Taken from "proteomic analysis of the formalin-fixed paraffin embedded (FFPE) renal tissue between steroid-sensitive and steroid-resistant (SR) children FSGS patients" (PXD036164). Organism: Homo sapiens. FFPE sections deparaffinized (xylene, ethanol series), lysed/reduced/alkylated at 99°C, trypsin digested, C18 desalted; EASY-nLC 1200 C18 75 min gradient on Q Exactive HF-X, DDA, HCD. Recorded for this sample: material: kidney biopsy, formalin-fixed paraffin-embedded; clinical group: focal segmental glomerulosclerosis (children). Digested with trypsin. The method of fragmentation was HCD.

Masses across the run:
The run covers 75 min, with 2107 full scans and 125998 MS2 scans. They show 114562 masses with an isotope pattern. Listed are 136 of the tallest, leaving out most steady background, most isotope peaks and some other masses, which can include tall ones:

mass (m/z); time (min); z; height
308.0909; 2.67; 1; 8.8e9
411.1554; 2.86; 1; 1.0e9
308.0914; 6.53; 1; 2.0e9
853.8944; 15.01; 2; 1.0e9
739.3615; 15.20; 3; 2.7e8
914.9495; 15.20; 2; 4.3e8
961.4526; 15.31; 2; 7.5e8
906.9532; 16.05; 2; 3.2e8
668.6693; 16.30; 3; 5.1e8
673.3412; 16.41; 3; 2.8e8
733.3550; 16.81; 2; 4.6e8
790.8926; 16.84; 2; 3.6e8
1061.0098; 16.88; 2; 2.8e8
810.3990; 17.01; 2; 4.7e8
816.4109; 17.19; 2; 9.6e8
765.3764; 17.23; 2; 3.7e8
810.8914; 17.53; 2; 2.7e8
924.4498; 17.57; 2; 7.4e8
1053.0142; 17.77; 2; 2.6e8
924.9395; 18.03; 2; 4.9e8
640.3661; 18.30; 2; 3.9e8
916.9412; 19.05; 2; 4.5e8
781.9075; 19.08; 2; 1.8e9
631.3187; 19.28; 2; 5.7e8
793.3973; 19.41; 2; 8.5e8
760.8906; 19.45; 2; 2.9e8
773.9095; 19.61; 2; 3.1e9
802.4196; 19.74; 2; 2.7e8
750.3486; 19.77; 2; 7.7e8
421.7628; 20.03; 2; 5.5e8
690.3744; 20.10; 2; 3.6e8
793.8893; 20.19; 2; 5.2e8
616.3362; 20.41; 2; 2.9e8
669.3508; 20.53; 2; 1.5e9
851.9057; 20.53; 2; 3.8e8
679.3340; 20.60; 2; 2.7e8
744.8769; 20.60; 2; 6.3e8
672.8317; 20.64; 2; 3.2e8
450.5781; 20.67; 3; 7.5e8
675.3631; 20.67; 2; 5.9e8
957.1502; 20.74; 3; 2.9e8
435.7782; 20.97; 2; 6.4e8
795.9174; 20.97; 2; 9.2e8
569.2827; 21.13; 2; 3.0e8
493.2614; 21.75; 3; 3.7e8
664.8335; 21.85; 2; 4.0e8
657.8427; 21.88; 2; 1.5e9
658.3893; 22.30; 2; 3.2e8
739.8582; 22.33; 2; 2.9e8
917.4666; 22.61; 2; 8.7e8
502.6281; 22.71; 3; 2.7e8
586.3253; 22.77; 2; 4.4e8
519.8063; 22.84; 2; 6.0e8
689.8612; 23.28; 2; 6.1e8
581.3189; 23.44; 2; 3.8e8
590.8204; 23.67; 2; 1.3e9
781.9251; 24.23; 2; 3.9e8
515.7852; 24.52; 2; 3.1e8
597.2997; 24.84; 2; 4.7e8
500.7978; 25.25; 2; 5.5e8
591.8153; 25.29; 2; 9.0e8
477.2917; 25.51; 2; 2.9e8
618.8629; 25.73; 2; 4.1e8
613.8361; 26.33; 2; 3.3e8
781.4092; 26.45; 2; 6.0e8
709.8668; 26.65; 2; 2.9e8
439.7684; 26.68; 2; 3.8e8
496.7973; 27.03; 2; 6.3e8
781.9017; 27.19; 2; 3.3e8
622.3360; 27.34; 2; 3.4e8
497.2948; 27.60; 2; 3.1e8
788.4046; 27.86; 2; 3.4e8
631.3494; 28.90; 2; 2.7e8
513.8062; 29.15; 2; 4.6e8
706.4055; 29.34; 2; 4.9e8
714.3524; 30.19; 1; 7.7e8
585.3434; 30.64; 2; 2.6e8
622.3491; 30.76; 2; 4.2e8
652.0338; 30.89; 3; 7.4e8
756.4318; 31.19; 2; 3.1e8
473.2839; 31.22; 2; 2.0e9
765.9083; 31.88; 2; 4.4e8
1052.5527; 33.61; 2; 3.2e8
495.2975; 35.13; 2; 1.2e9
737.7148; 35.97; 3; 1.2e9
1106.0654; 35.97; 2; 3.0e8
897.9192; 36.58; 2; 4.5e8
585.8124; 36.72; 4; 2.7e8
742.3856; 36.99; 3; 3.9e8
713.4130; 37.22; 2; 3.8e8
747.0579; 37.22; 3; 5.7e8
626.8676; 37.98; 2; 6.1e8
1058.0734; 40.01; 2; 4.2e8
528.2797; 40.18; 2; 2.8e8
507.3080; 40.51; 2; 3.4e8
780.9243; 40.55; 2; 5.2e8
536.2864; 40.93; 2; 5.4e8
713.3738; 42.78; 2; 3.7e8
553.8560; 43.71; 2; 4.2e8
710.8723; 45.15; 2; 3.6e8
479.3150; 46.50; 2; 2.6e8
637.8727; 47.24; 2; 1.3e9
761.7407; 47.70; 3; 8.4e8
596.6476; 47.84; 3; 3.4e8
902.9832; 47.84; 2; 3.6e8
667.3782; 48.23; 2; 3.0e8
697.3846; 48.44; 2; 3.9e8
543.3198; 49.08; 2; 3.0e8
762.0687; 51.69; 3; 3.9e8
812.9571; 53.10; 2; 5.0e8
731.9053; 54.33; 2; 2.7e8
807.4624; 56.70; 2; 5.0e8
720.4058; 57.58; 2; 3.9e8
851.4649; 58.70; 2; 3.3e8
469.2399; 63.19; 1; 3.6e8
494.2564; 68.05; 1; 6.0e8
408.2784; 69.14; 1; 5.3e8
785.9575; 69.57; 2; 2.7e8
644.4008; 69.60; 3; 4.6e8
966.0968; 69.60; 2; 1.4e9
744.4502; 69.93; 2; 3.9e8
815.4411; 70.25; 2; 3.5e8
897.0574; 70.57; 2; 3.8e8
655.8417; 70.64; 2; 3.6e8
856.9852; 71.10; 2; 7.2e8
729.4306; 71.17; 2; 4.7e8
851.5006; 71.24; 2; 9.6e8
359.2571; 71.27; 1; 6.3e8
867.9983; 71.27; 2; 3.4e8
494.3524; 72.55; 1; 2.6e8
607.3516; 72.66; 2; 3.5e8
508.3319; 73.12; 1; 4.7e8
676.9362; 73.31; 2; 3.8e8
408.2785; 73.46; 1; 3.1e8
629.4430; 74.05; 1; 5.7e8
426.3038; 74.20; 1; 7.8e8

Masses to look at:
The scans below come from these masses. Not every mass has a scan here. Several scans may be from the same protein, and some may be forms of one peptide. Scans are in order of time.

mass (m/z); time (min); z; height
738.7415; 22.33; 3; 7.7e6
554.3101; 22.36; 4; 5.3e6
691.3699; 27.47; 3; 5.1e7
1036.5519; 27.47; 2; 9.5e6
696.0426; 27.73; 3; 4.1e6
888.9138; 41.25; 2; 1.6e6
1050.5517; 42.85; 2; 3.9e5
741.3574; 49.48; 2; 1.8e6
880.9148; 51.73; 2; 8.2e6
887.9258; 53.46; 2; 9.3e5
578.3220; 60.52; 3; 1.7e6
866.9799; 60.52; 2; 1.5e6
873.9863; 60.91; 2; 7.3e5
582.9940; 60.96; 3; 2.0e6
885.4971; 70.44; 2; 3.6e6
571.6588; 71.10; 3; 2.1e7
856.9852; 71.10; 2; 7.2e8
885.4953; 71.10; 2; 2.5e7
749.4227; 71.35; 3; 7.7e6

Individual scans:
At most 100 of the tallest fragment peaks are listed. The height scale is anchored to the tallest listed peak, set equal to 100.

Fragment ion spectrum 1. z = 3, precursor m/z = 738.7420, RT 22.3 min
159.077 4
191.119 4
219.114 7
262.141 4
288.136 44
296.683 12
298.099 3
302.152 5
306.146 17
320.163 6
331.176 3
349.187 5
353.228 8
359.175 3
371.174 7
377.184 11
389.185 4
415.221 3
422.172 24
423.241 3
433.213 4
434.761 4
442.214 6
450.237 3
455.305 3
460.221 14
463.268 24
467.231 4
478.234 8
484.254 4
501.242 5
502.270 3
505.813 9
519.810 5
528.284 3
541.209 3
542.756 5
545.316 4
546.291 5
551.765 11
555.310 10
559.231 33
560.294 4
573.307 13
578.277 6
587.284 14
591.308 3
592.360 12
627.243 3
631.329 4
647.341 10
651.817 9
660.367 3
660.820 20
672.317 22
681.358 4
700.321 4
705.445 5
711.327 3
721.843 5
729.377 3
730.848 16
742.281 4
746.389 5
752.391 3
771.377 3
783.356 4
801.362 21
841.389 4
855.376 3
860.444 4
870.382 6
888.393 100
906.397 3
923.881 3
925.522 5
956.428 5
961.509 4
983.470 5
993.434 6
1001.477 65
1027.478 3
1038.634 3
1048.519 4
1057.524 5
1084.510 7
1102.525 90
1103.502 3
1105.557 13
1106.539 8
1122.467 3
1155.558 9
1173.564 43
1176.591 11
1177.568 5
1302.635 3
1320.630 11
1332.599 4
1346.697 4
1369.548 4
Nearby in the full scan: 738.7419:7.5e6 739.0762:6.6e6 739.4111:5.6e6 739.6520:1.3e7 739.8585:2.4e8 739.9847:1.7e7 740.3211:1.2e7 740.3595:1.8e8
Candidates:
1. K[+14.0157]AGIAHLYGIAGSTNVTGDQVK, less likely, 35%
2. anything else, more likely than not, 65%
From: Fructose-1,6-bisphosphatase 1 (FBP1, P09467), if the peptide is right
Matched peaks: 546.291 y5, 647.341 y6, 860.444 y8, 961.509 y9, 1048.519 y10, 1105.557 y11, 1176.591 y12, 1346.697 y14, 455.305 b5, 592.360 b6, 296.683 b6²⁺, 705.445 b7, 353.228 b7²⁺, 434.761 b8²⁺, 925.522 b9, 463.268 b9²⁺, 1038.634 b10, 519.810 b10²⁺, 528.284 y5-H2O, 729.377 y7-NH3, 746.389 y15-H2O²⁺

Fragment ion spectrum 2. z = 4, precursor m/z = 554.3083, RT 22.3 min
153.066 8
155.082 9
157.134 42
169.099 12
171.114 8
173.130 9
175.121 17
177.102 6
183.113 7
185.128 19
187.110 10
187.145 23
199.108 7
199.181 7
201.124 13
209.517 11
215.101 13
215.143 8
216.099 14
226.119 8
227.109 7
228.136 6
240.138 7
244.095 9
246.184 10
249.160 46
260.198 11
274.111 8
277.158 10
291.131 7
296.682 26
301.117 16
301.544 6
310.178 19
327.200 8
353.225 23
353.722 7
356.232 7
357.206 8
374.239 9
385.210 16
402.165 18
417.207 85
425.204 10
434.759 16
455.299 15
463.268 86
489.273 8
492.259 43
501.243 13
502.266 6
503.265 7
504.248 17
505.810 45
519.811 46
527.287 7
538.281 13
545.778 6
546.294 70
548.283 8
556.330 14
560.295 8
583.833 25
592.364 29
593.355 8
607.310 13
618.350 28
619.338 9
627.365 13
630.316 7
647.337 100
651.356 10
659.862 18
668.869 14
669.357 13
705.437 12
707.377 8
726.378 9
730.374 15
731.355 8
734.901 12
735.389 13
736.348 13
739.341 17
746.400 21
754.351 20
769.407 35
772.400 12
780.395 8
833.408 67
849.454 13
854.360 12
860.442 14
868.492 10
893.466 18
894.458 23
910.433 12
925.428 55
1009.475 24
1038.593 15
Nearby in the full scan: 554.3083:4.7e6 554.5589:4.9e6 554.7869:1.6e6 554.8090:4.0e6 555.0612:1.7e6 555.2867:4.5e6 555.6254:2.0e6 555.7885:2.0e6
Candidates:
1. K[+14.0157]AGIAHLYGIAGSTNVTGDQVK, more likely than not, 70%
2. anything else, less likely, 30%
From: Fructose-1,6-bisphosphatase 1 (FBP1, P09467), if the peptide is right
Matched peaks: 246.184 y2, 374.239 y3, 489.273 y4, 546.294 y5, 647.337 y6, 746.400 y7, 860.442 y8, 455.299 b5, 592.364 b6, 296.682 b6²⁺, 705.437 b7, 353.225 b7²⁺, 868.492 b8, 434.759 b8²⁺, 463.268 b9²⁺, 1038.593 b10, 519.811 b10²⁺, 583.833 b12²⁺, 627.365 b13²⁺, 734.901 b15²⁺, 356.232 y3-H2O, 630.316 y6-NH3, 618.350 b13-H2O²⁺, 668.869 b14-H2O²⁺, 669.357 b14-NH3²⁺, 726.378 b15-NH3²⁺, 216.099 int(AGS), 301.117 int(GDQ), 402.165 int(TGDQ)

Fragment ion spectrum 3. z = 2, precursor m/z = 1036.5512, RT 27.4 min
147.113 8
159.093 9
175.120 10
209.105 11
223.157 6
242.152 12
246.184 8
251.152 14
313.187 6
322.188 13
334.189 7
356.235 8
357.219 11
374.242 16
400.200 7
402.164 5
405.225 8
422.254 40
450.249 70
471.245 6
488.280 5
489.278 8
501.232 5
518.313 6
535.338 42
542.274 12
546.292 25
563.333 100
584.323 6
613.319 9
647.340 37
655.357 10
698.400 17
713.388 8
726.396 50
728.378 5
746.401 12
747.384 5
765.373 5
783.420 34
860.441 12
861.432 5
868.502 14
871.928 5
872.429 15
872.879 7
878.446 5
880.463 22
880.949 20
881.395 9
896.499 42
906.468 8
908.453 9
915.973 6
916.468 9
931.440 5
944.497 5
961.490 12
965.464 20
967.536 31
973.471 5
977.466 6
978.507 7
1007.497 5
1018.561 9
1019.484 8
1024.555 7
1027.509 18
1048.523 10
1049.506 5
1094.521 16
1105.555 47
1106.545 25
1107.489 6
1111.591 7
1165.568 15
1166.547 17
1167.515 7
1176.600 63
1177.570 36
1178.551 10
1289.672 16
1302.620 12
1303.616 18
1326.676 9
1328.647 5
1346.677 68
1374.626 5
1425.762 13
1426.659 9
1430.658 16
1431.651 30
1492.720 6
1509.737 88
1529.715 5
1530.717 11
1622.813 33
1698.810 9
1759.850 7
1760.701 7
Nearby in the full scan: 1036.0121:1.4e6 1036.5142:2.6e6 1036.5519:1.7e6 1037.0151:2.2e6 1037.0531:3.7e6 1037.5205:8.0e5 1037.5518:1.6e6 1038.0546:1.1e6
Candidates:
1. AGIAHLYGIAGSTNVTGDQVK, almost certain, 99%
From: Fructose-1,6-bisphosphatase 1 (FBP1, P09467)
Matched peaks: 147.113 y1, 246.184 y2, 374.242 y3, 546.292 y5, 647.340 y6, 746.401 y7, 860.441 y8, 961.490 y9, 1048.523 y10, 1105.555 y11, 1176.600 y12, 1289.672 y13, 1346.677 y14, 1509.737 y15, 1622.813 y16, 880.463 y17²⁺, 915.973 y18²⁺, 242.152 b3, 313.187 b4, 450.249 b5, 563.333 b6, 726.396 b7, 783.420 b8, 896.499 b9, 967.536 b10, 1024.555 b11, 1111.591 b12, 1326.676 b14, 1425.762 b15, 713.388 b15²⁺, 357.219 y3-NH3, 1492.720 y15-NH3, 871.928 y17-NH3²⁺, 422.254 a5, 535.338 a6, 698.400 a7, 868.502 a9, 209.105 int(AH), 223.157 int(HL-CO), 251.152 int(HL), 322.188 int(IAH), 402.164 int(TGDQ), 916.468 y18²⁺ iso1

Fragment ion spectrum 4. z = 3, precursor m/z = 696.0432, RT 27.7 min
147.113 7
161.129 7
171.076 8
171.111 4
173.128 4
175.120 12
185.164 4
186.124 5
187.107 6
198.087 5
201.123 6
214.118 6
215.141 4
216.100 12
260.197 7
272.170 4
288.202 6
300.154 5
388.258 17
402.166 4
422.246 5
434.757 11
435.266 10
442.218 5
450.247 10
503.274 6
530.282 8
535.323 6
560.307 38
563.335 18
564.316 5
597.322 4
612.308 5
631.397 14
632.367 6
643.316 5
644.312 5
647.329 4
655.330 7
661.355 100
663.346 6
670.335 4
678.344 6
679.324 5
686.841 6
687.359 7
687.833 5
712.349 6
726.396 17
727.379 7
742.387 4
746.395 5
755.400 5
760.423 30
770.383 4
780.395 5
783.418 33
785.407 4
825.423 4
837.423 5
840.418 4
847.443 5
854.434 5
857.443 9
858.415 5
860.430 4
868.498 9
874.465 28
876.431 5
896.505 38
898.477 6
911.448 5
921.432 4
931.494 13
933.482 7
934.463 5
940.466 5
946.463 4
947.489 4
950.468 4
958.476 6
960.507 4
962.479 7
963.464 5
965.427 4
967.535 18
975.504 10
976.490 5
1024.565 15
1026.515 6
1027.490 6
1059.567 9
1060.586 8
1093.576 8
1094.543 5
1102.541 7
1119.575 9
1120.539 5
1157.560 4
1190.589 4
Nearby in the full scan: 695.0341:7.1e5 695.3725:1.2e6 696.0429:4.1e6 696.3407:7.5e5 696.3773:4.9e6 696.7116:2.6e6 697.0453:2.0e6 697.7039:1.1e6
Candidates: no peptide assigned

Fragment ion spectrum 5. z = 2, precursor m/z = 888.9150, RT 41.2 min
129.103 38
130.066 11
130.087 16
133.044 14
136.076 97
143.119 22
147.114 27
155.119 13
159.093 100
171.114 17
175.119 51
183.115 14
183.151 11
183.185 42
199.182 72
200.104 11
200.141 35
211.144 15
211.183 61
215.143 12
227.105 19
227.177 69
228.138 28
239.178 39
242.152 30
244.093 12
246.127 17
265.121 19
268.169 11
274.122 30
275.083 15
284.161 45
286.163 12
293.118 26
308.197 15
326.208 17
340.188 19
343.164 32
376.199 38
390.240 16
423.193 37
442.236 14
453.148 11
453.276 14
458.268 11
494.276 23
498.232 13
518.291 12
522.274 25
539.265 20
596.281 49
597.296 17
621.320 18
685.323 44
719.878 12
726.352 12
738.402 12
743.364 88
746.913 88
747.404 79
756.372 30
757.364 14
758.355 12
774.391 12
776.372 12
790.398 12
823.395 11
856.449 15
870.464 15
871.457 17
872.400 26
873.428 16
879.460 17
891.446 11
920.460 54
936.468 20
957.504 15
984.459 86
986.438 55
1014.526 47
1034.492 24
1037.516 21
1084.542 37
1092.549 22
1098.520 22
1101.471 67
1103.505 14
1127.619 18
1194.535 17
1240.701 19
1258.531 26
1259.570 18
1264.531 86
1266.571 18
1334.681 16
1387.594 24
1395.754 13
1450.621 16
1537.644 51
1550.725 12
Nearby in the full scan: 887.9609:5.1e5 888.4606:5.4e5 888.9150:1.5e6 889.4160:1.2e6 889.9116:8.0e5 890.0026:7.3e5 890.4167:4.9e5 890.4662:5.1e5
Candidates:
1. LLYEC[+57.0215]NPMAYVM[+15.9949]EK, almost certain, 99%
From: Fructose-1,6-bisphosphatase 1 (FBP1, P09467)
Matched peaks: 147.114 y1, 423.193 y3, 685.323 y5, 756.372 y6, 984.459 y8, 1098.520 y9, 1258.531 y10, 1387.594 y11, 227.177 b2, 390.240 b3, 129.103 y1-H2O, 130.087 y1-NH3, 920.460 y8-CH4SO, 1194.535 y10-CH4SO, 872.400 b7-H2O, 199.182 a2, 453.148 int(YEC[+57.0215]), 133.044 immonium C(cam), 136.076 immonium Y

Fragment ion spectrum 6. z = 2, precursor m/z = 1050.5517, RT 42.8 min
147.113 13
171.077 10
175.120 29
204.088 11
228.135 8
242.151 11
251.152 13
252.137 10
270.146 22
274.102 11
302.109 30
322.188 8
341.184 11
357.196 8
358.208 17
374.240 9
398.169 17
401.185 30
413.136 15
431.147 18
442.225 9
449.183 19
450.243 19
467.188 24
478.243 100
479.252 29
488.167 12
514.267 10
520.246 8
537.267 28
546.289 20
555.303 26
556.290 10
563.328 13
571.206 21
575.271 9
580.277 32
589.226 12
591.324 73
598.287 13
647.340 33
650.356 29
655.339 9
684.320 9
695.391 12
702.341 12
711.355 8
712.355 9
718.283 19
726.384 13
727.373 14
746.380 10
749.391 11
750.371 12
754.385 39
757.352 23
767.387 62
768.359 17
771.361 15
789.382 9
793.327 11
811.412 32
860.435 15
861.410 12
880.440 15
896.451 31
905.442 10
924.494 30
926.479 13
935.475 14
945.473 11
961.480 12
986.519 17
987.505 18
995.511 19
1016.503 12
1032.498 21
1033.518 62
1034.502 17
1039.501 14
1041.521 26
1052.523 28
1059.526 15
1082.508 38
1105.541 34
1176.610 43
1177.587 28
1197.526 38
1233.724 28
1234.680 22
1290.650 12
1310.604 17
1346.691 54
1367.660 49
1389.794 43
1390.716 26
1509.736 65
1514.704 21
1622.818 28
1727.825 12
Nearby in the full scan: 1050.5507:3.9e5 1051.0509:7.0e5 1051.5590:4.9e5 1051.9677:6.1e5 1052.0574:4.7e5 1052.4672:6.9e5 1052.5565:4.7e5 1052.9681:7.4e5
Against scan 3, this peptide measures about 28.00 Da heavier. Shared peaks include scan 3's y5, y6, y8, y9, y11, y14, y15 and y16. Moved by the same mass: that scan's b3 to 270.146, b4 to 341.184, b5 to 478.243, b6 to 591.324, b7 to 754.385.
Candidates:
1. [+27.9949]-AGIAHLYGIAGSTNVTGDQVK, more likely than not, 75%
2. anything else, less likely, 25%
From: Fructose-1,6-bisphosphatase 1 (FBP1, P09467), if the peptide is right
Matched peaks: 147.113 y1, 374.240 y3, 546.289 y5, 647.340 y6, 860.435 y8, 961.480 y9, 1105.541 y11, 1346.691 y14, 1509.736 y15, 1622.818 y16, 880.440 y17²⁺, 270.146 b3, 341.184 b4, 478.243 b5, 591.324 b6, 754.385 b7, 811.412 b8, 924.494 b9, 727.373 b15²⁺, 580.277 y12-NH3²⁺, 746.380 y15-H2O²⁺, 252.137 b3-H2O, 242.151 a3, 450.243 a5, 563.328 a6, 1041.521 prec-H2O²⁺, 274.102 int(TGD), 322.188 int(IAH)

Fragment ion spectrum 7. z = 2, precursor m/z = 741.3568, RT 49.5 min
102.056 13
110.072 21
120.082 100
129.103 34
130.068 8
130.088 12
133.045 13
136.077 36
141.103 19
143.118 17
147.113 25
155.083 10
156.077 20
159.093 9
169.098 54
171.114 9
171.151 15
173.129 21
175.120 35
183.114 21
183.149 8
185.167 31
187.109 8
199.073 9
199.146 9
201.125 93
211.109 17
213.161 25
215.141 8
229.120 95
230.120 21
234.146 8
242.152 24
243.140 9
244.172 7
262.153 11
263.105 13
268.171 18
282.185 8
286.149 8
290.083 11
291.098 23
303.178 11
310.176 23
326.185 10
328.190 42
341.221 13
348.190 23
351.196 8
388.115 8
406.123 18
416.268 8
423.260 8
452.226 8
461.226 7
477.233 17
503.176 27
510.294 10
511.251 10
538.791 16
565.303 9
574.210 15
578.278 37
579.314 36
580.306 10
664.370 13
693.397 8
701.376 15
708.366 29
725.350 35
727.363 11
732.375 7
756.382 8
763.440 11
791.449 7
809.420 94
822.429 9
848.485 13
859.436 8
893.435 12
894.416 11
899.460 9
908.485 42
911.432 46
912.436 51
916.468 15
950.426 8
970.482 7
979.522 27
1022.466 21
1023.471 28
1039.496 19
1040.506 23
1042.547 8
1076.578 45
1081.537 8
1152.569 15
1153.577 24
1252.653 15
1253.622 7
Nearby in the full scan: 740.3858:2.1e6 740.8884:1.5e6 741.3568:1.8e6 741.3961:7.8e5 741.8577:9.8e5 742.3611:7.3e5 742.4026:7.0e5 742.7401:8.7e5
Candidates:
1. [+27.9949]-DFDPAVTEYIQR, more likely than not, 80%
2. anything else, less likely, 20%
From: Fructose-1,6-bisphosphatase 1 (FBP1, P09467), if the peptide is right
Matched peaks: 175.120 y1, 303.178 y2, 416.268 y3, 579.314 y4, 708.366 y5, 809.420 y6, 908.485 y7, 979.522 y8, 1076.578 y9, 538.791 y9²⁺, 291.098 b2, 406.123 b3, 503.176 b4, 574.210 b5, 286.149 y2-NH3, 388.115 b3-H2O, 263.105 a2, 102.056 immonium E, 120.082 immonium F, 136.077 immonium Y

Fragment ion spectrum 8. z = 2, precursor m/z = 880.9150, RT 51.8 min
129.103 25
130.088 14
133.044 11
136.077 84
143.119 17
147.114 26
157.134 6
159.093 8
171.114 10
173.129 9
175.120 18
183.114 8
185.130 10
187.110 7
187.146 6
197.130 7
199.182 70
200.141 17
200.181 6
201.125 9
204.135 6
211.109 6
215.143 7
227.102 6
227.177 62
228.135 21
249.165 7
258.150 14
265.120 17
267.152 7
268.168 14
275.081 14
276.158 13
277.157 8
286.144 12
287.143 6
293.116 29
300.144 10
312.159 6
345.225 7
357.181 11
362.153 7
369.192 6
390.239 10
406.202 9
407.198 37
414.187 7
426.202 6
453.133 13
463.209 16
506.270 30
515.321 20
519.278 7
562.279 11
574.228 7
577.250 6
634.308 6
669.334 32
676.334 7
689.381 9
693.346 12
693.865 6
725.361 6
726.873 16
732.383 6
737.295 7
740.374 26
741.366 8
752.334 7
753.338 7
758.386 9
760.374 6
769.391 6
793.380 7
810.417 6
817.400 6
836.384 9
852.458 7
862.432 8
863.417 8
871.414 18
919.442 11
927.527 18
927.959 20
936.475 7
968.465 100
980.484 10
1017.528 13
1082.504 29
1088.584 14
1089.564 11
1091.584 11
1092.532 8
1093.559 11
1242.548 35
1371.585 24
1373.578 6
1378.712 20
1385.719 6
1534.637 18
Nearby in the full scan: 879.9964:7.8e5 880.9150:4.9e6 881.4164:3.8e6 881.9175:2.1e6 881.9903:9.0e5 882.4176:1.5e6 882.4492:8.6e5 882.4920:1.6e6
Against scan 5, this peptide measures about 16.00 Da lighter. Shared peaks include that scan's b2, b3 and y1. Shifted by that mass: scan 5's y3 to 407.198, y5 to 669.334, y6 to 740.374, y8 to 968.465, y9 to 1082.504.
Candidates:
1. LLYEC[+57.0215]NPMAYVMEK, almost certain, 99%
From: Fructose-1,6-bisphosphatase 1 (FBP1, P09467)
Matched peaks: 147.114 y1, 276.158 y2, 407.198 y3, 506.270 y4, 669.334 y5, 740.374 y6, 871.414 y7, 968.465 y8, 1082.504 y9, 1242.548 y10, 1371.585 y11, 1534.637 y12, 227.177 b2, 390.239 b3, 519.278 b4, 129.103 y1-H2O, 130.088 y1-NH3, 258.150 y2-H2O, 199.182 a2, 265.120 int(YE-CO), 275.081 int(C[+57.0215]N), 277.157 int(LY), 293.116 int(YE), 406.202 int(LYE), 414.187 int(NPMA), 133.044 immonium C(cam), 136.077 immonium Y

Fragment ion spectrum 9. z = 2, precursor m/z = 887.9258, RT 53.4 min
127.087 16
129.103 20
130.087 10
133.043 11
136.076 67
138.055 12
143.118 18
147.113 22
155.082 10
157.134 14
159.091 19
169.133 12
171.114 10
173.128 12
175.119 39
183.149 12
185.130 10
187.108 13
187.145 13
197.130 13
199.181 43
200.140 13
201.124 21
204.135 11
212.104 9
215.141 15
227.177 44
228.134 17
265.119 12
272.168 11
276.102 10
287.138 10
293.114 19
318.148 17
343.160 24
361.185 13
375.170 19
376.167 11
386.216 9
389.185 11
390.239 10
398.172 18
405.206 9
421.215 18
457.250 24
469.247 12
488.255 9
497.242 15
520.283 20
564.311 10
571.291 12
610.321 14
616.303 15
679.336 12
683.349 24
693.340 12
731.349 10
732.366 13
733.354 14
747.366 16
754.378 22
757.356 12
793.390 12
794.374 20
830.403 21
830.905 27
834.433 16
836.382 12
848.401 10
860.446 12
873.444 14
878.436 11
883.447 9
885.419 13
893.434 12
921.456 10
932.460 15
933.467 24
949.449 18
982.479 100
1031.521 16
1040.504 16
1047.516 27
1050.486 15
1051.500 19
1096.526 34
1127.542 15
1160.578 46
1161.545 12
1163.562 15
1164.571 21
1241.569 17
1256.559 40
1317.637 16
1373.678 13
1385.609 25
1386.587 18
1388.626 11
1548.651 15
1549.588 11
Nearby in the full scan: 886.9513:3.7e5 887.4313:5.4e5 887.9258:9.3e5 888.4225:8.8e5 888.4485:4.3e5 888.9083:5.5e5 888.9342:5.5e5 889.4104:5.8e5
Against scan 8, the neutral mass is about 14.02 Da heavier. Recurring here: that scan's b2, b3 and y1. Moved by the same mass: scan 8's y3 to 421.215, y4 to 520.283, y5 to 683.349, y6 to 754.378, y7 to 885.419.
Candidates:
1. LLYEC[+57.0215]NPMAYVME[+14.0157]K, highly likely, 90%
From: Fructose-1,6-bisphosphatase 1 (FBP1, P09467)
Matched peaks: 147.113 y1, 421.215 y3, 520.283 y4, 683.349 y5, 754.378 y6, 885.419 y7, 982.479 y8, 1096.526 y9, 1256.559 y10, 1385.609 y11, 1548.651 y12, 227.177 b2, 390.239 b3, 129.103 y1-H2O, 130.087 y1-NH3, 199.181 a2, 133.043 immonium C(cam), 136.076 immonium Y

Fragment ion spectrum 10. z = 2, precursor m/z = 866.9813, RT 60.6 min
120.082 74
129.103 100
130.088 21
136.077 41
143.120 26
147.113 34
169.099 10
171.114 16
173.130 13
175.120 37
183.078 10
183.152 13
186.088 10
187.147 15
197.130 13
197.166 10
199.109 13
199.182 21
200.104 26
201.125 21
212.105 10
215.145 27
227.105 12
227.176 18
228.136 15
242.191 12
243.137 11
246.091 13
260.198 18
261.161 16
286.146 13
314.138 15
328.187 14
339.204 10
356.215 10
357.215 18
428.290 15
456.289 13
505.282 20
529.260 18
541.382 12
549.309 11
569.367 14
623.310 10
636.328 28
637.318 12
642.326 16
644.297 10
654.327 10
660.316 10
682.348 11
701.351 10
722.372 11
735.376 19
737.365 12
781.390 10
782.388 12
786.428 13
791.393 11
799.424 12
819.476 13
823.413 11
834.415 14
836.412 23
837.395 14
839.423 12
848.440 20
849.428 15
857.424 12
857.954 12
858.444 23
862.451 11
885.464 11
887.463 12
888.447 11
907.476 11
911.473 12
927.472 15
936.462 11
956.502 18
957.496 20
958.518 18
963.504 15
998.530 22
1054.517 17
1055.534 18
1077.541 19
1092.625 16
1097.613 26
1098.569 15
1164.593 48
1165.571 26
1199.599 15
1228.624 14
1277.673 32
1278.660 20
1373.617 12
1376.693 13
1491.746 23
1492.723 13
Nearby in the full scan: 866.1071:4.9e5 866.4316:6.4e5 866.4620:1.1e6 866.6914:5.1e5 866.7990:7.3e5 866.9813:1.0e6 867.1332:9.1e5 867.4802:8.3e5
Candidates:
1. KLDVLSNDLVMNMLK, almost certain, 99%
From: Fructose-1,6-bisphosphatase 1 (FBP1, P09467)
Matched peaks: 147.113 y1, 260.198 y2, 505.282 y4, 636.328 y5, 735.376 y6, 963.504 y8, 1077.541 y9, 1164.593 y10, 1277.673 y11, 1491.746 y13, 357.215 b3, 456.289 b4, 569.367 b5, 885.464 b8, 1097.613 b10, 549.309 b10²⁺, 737.365 b13²⁺, 129.103 y1-H2O, 130.088 y1-NH3, 339.204 b3-H2O, 428.290 a4, 857.954 prec-H2O²⁺, 858.444 prec-NH3²⁺, 328.187 int(LDV)

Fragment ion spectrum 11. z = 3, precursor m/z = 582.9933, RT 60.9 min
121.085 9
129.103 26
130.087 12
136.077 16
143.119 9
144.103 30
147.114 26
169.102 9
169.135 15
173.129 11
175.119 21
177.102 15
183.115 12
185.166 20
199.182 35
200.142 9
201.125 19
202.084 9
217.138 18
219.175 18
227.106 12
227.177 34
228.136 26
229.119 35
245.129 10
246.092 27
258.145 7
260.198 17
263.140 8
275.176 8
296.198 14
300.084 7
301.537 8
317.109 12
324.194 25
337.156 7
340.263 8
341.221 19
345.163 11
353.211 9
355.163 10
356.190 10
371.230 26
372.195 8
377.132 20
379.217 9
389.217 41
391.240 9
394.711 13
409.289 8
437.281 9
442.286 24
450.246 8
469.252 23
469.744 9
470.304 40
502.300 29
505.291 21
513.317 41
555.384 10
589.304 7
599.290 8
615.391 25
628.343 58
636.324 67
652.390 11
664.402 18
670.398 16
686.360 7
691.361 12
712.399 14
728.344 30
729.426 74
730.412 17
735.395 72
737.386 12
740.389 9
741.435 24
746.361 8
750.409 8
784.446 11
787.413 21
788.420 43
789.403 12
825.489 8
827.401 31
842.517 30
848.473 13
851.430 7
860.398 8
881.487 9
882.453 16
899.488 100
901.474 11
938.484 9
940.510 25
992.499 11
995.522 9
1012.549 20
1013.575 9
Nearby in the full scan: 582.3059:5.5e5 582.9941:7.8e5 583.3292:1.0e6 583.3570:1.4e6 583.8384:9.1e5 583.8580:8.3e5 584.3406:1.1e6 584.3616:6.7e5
Candidates: no reliable match

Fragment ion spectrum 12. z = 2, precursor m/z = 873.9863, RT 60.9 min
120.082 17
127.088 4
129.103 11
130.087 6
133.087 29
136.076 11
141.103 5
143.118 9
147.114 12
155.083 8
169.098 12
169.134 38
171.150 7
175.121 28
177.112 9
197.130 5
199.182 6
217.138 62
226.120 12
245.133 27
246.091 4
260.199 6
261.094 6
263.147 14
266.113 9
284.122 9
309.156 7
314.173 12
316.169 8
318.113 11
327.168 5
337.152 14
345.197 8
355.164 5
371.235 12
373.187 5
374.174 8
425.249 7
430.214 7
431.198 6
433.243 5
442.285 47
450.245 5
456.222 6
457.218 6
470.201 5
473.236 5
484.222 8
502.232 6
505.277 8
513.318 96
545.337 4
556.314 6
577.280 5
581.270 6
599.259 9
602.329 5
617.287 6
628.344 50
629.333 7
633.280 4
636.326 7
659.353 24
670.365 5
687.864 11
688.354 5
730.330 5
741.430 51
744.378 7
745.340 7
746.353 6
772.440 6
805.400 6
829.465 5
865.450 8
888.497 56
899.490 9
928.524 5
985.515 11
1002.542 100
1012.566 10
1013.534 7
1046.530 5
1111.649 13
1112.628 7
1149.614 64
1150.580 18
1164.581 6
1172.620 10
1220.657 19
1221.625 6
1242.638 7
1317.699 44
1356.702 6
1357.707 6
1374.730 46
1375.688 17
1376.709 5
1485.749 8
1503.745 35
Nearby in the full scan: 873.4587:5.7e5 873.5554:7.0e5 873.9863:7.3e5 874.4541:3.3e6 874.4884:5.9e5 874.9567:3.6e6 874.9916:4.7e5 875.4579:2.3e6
Candidates: unassigned

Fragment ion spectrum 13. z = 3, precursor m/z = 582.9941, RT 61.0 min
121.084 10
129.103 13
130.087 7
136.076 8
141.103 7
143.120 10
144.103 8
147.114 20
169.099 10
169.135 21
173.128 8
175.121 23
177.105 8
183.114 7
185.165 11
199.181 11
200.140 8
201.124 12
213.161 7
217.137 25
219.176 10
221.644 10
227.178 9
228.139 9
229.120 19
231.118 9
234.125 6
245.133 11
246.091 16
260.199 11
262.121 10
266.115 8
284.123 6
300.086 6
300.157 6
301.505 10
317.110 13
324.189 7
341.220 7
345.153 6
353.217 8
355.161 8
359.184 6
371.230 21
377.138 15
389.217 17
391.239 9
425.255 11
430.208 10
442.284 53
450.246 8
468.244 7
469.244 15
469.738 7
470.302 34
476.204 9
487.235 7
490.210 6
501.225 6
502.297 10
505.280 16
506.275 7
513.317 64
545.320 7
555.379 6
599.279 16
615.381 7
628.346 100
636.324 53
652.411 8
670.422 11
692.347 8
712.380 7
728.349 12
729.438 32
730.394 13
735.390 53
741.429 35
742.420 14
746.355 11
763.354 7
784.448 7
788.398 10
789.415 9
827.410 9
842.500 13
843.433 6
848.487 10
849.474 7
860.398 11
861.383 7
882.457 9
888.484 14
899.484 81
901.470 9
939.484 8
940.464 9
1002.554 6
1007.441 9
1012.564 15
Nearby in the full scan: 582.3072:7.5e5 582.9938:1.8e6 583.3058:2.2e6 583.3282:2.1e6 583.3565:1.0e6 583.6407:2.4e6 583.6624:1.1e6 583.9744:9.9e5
Candidates: unidentified

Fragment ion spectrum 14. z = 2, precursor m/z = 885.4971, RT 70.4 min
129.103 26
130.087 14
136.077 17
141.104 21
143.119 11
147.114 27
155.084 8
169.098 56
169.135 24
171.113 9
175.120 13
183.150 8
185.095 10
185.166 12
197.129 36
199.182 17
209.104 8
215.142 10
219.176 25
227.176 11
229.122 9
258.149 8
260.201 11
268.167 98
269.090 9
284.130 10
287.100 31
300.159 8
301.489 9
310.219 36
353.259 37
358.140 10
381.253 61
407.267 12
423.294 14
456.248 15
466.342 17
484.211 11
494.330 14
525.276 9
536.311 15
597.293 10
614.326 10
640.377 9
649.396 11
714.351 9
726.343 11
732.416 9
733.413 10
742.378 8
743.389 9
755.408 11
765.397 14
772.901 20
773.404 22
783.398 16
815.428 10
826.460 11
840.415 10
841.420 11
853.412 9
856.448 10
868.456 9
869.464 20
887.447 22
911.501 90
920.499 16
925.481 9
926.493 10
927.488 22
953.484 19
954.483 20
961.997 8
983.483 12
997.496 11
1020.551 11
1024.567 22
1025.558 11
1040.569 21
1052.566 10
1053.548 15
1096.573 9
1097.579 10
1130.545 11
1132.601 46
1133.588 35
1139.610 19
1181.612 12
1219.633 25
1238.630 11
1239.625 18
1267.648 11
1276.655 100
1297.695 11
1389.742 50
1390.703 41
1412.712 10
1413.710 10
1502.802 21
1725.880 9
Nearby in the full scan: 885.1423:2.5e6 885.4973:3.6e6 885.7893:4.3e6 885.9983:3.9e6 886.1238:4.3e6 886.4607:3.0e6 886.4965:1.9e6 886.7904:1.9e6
Candidates:
1. APVILGSPDD[+57.0215]VLEFLK, more likely than not, 65%
2. APVILGSPD[+57.0215]DVLEFLK, less likely, 10%
3. anything else, less likely, 25%
Too few site-determining ions to place the modification firmly.
From: Fructose-1,6-bisphosphatase 1 (FBP1, P09467), if the peptide is right
Matched peaks (first sequence): 147.114 y1, 260.201 y2, 407.267 y3, 536.311 y4, 649.396 y5, 920.499 y7, 1132.601 y9, 1219.633 y10, 1276.655 y11, 1389.742 y12, 1502.802 y13, 169.098 b2, 268.167 b3, 381.253 b4, 494.330 b5, 129.103 y1-H2O, 130.087 y1-NH3, 743.389 y13-NH3²⁺, 141.104 a2, 353.259 a4, 466.342 a5, 484.211 int(PDD[+57.0215]V), 597.293 int(PDD[+57.0215]VL)

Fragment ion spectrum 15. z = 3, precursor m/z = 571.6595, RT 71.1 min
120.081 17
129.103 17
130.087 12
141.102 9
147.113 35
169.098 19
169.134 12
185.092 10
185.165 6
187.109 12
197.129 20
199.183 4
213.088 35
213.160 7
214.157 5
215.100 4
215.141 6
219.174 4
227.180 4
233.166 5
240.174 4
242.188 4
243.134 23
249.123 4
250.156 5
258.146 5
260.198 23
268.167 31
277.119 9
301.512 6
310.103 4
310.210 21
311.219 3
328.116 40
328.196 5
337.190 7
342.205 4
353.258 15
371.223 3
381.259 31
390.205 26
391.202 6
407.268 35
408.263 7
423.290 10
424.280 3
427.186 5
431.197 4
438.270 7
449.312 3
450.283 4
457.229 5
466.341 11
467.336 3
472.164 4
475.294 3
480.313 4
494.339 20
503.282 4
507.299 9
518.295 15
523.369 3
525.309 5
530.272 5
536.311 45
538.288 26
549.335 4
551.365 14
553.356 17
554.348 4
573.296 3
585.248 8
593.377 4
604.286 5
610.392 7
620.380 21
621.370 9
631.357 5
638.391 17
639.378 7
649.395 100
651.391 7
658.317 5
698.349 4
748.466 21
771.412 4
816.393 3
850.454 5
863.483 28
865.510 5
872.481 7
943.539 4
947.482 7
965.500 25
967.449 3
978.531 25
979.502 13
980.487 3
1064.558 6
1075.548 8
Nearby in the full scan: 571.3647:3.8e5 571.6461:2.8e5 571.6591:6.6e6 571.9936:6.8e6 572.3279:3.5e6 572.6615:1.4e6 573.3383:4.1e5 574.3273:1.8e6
Candidates:
1. APVILGSPDDVLEFLK, almost certain, 99%
From: Fructose-1,6-bisphosphatase 1 (FBP1, P09467)
Matched peaks: 147.113 y1, 260.198 y2, 407.268 y3, 536.311 y4, 649.395 y5, 748.466 y6, 863.483 y7, 978.531 y8, 538.288 y9²⁺, 169.098 b2, 268.167 b3, 494.339 b5, 551.365 b6, 638.391 b7, 965.500 b10, 1064.558 b11, 129.103 y1-H2O, 130.087 y1-NH3, 242.188 y2-H2O, 518.295 y4-H2O, 573.296 y10-NH3²⁺, 250.156 b3-H2O, 620.380 b7-H2O, 947.482 b10-H2O, 141.102 a2, 240.174 a3, 466.341 a5, 610.392 a7, 169.134 int(PV-CO), 185.092 int(SP), 185.165 int(VI-CO), 197.129 int(PV), 213.088 int(PD), 213.160 int(VI), 215.141 int(LE-CO), 243.134 int(LE), 249.123 int(EF-CO), 258.146 int(LGS), 277.119 int(EF), 328.116 int(PDD), 342.205 int(VLE), 390.205 int(LEF), 427.186 int(PDDV), 457.229 int(DVLE), 120.081 immonium F

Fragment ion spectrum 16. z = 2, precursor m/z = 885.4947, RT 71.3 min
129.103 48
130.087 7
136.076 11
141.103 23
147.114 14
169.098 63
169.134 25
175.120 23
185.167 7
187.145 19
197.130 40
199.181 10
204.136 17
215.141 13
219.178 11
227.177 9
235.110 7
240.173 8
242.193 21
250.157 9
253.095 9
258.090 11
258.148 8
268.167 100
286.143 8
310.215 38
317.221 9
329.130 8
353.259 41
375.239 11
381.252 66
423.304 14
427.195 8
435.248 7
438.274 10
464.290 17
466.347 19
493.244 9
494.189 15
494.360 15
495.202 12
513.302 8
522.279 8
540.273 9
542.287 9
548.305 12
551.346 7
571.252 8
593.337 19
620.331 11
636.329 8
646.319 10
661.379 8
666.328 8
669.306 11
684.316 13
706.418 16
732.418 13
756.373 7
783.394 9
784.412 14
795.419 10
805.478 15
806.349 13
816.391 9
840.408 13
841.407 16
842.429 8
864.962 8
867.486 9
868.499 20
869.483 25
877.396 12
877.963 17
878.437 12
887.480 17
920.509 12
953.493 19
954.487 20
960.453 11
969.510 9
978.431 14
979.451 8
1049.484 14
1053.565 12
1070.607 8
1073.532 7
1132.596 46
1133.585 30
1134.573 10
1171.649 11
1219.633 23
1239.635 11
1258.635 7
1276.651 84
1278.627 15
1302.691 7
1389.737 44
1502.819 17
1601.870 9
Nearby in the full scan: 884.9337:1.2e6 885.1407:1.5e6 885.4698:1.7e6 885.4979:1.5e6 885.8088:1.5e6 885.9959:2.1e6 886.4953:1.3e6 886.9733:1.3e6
Candidates: not identified

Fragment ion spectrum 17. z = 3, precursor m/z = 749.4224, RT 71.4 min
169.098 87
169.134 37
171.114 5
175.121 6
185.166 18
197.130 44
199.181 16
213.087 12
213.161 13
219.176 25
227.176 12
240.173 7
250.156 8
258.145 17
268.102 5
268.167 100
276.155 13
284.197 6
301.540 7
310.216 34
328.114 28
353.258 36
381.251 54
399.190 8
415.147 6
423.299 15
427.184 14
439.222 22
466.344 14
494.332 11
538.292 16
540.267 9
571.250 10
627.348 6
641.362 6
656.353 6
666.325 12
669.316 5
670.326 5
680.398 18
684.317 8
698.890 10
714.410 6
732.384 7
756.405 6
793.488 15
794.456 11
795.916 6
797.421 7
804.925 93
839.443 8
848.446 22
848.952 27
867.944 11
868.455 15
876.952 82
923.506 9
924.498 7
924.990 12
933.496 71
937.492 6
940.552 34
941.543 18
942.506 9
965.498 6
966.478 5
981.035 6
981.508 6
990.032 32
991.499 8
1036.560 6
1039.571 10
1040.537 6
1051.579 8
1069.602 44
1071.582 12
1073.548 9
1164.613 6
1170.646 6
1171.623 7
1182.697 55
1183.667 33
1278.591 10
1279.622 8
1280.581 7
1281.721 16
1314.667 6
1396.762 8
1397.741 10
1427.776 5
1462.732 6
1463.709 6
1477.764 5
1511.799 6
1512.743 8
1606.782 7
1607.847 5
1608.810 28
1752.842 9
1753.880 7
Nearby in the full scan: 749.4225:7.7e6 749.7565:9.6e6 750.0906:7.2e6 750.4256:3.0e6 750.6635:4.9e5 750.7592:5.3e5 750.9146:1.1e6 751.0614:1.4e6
Relative to scan 15, this peptide measures about 533.29 Da heavier. Recurring here: scan 15's b2, b3, b5 and b10. Shifted by that mass: scan 15's y1 to 680.398 (y5 here), y2 to 793.488 (y6 here), y3 to 940.552 (y7 here), y4 to 1069.602 (y8 here), y5 to 1182.697 (y9 here).
Candidates:
1. APVILGSPDDVLEFLK[+14.0157]VYEK, highly likely, 90%
From: Fructose-1,6-bisphosphatase 1 (FBP1, P09467)
Matched peaks: 276.155 y2, 439.222 y3, 538.292 y4, 680.398 y5, 793.488 y6, 940.552 y7, 1069.602 y8, 1182.697 y9, 1281.721 y10, 1396.762 y11, 698.890 y11²⁺, 1511.799 y12, 756.405 y12²⁺, 804.925 y13²⁺, 848.446 y14²⁺, 876.952 y15²⁺, 933.496 y16²⁺, 990.032 y17²⁺, 1039.571 y18²⁺, 169.098 b2, 268.167 b3, 381.251 b4, 494.332 b5, 965.498 b10, 258.145 y2-H2O, 923.506 y7-NH3, 1051.579 y8-H2O, 795.916 y13-H2O²⁺, 839.443 y14-H2O²⁺, 867.944 y15-H2O²⁺, 868.455 y15-NH3²⁺, 924.498 y16-H2O²⁺, 924.990 y16-NH3²⁺, 981.035 y17-H2O²⁺, 981.508 y17-NH3²⁺, 250.156 b3-H2O, 240.173 a3, 353.258 a4, 169.134 int(PV-CO), 171.114 int(LG), 185.166 int(VI-CO), 197.130 int(PV), 199.181 int(IL-CO), 213.087 int(PD), 213.161 int(VI), 227.176 int(IL), 284.197 int(ILG), 328.114 int(PDD), 415.147 int(SPDD), 423.299 int(PVIL), 427.184 int(PDDV), 540.267 int(PDDVL), 848.952 y14²⁺ iso1

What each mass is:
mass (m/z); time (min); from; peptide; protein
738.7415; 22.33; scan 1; K[+14.0157]AGIAHLYGIAGSTNVTGDQVK (only a guess); FBP1, if the peptide is right
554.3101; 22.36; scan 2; K[+14.0157]AGIAHLYGIAGSTNVTGDQVK (uncertain); FBP1, if the peptide is right
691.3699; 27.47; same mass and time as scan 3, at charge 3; AGIAHLYGIAGSTNVTGDQVK; FBP1
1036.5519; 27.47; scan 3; AGIAHLYGIAGSTNVTGDQVK; FBP1
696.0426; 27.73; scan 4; no label; -
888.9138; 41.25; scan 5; LLYEC[+57.0215]NPMAYVM[+15.9949]EK; FBP1
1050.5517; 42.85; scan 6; [+27.9949]-AGIAHLYGIAGSTNVTGDQVK (uncertain); FBP1, if the peptide is right
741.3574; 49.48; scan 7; [+27.9949]-DFDPAVTEYIQR (uncertain); FBP1, if the peptide is right
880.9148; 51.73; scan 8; LLYEC[+57.0215]NPMAYVMEK; FBP1
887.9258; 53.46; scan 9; LLYEC[+57.0215]NPMAYVME[+14.0157]K; FBP1
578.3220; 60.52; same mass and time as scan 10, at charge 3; KLDVLSNDLVMNMLK; FBP1
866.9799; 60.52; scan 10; KLDVLSNDLVMNMLK; FBP1
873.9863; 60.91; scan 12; no label; -
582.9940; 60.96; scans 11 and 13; no label; -
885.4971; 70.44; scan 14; APVILGSPDD[+57.0215]VLEFLK (uncertain); FBP1, if the peptide is right
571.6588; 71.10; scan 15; APVILGSPDDVLEFLK; FBP1
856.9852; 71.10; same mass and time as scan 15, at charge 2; APVILGSPDDVLEFLK; FBP1
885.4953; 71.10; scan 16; no label; -
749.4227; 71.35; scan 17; APVILGSPDDVLEFLK[+14.0157]VYEK; FBP1

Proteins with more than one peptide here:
- Scans 3, 5, 8, 9, 10, 15 and 17: 5 peptides of Fructose-1,6-bisphosphatase 1 (FBP1, P09467). These scans cover residues 52-87, 278-291 and 315-334 of its 338 residues. Scans 1, 2, 6, 7 and 14 may belong here too.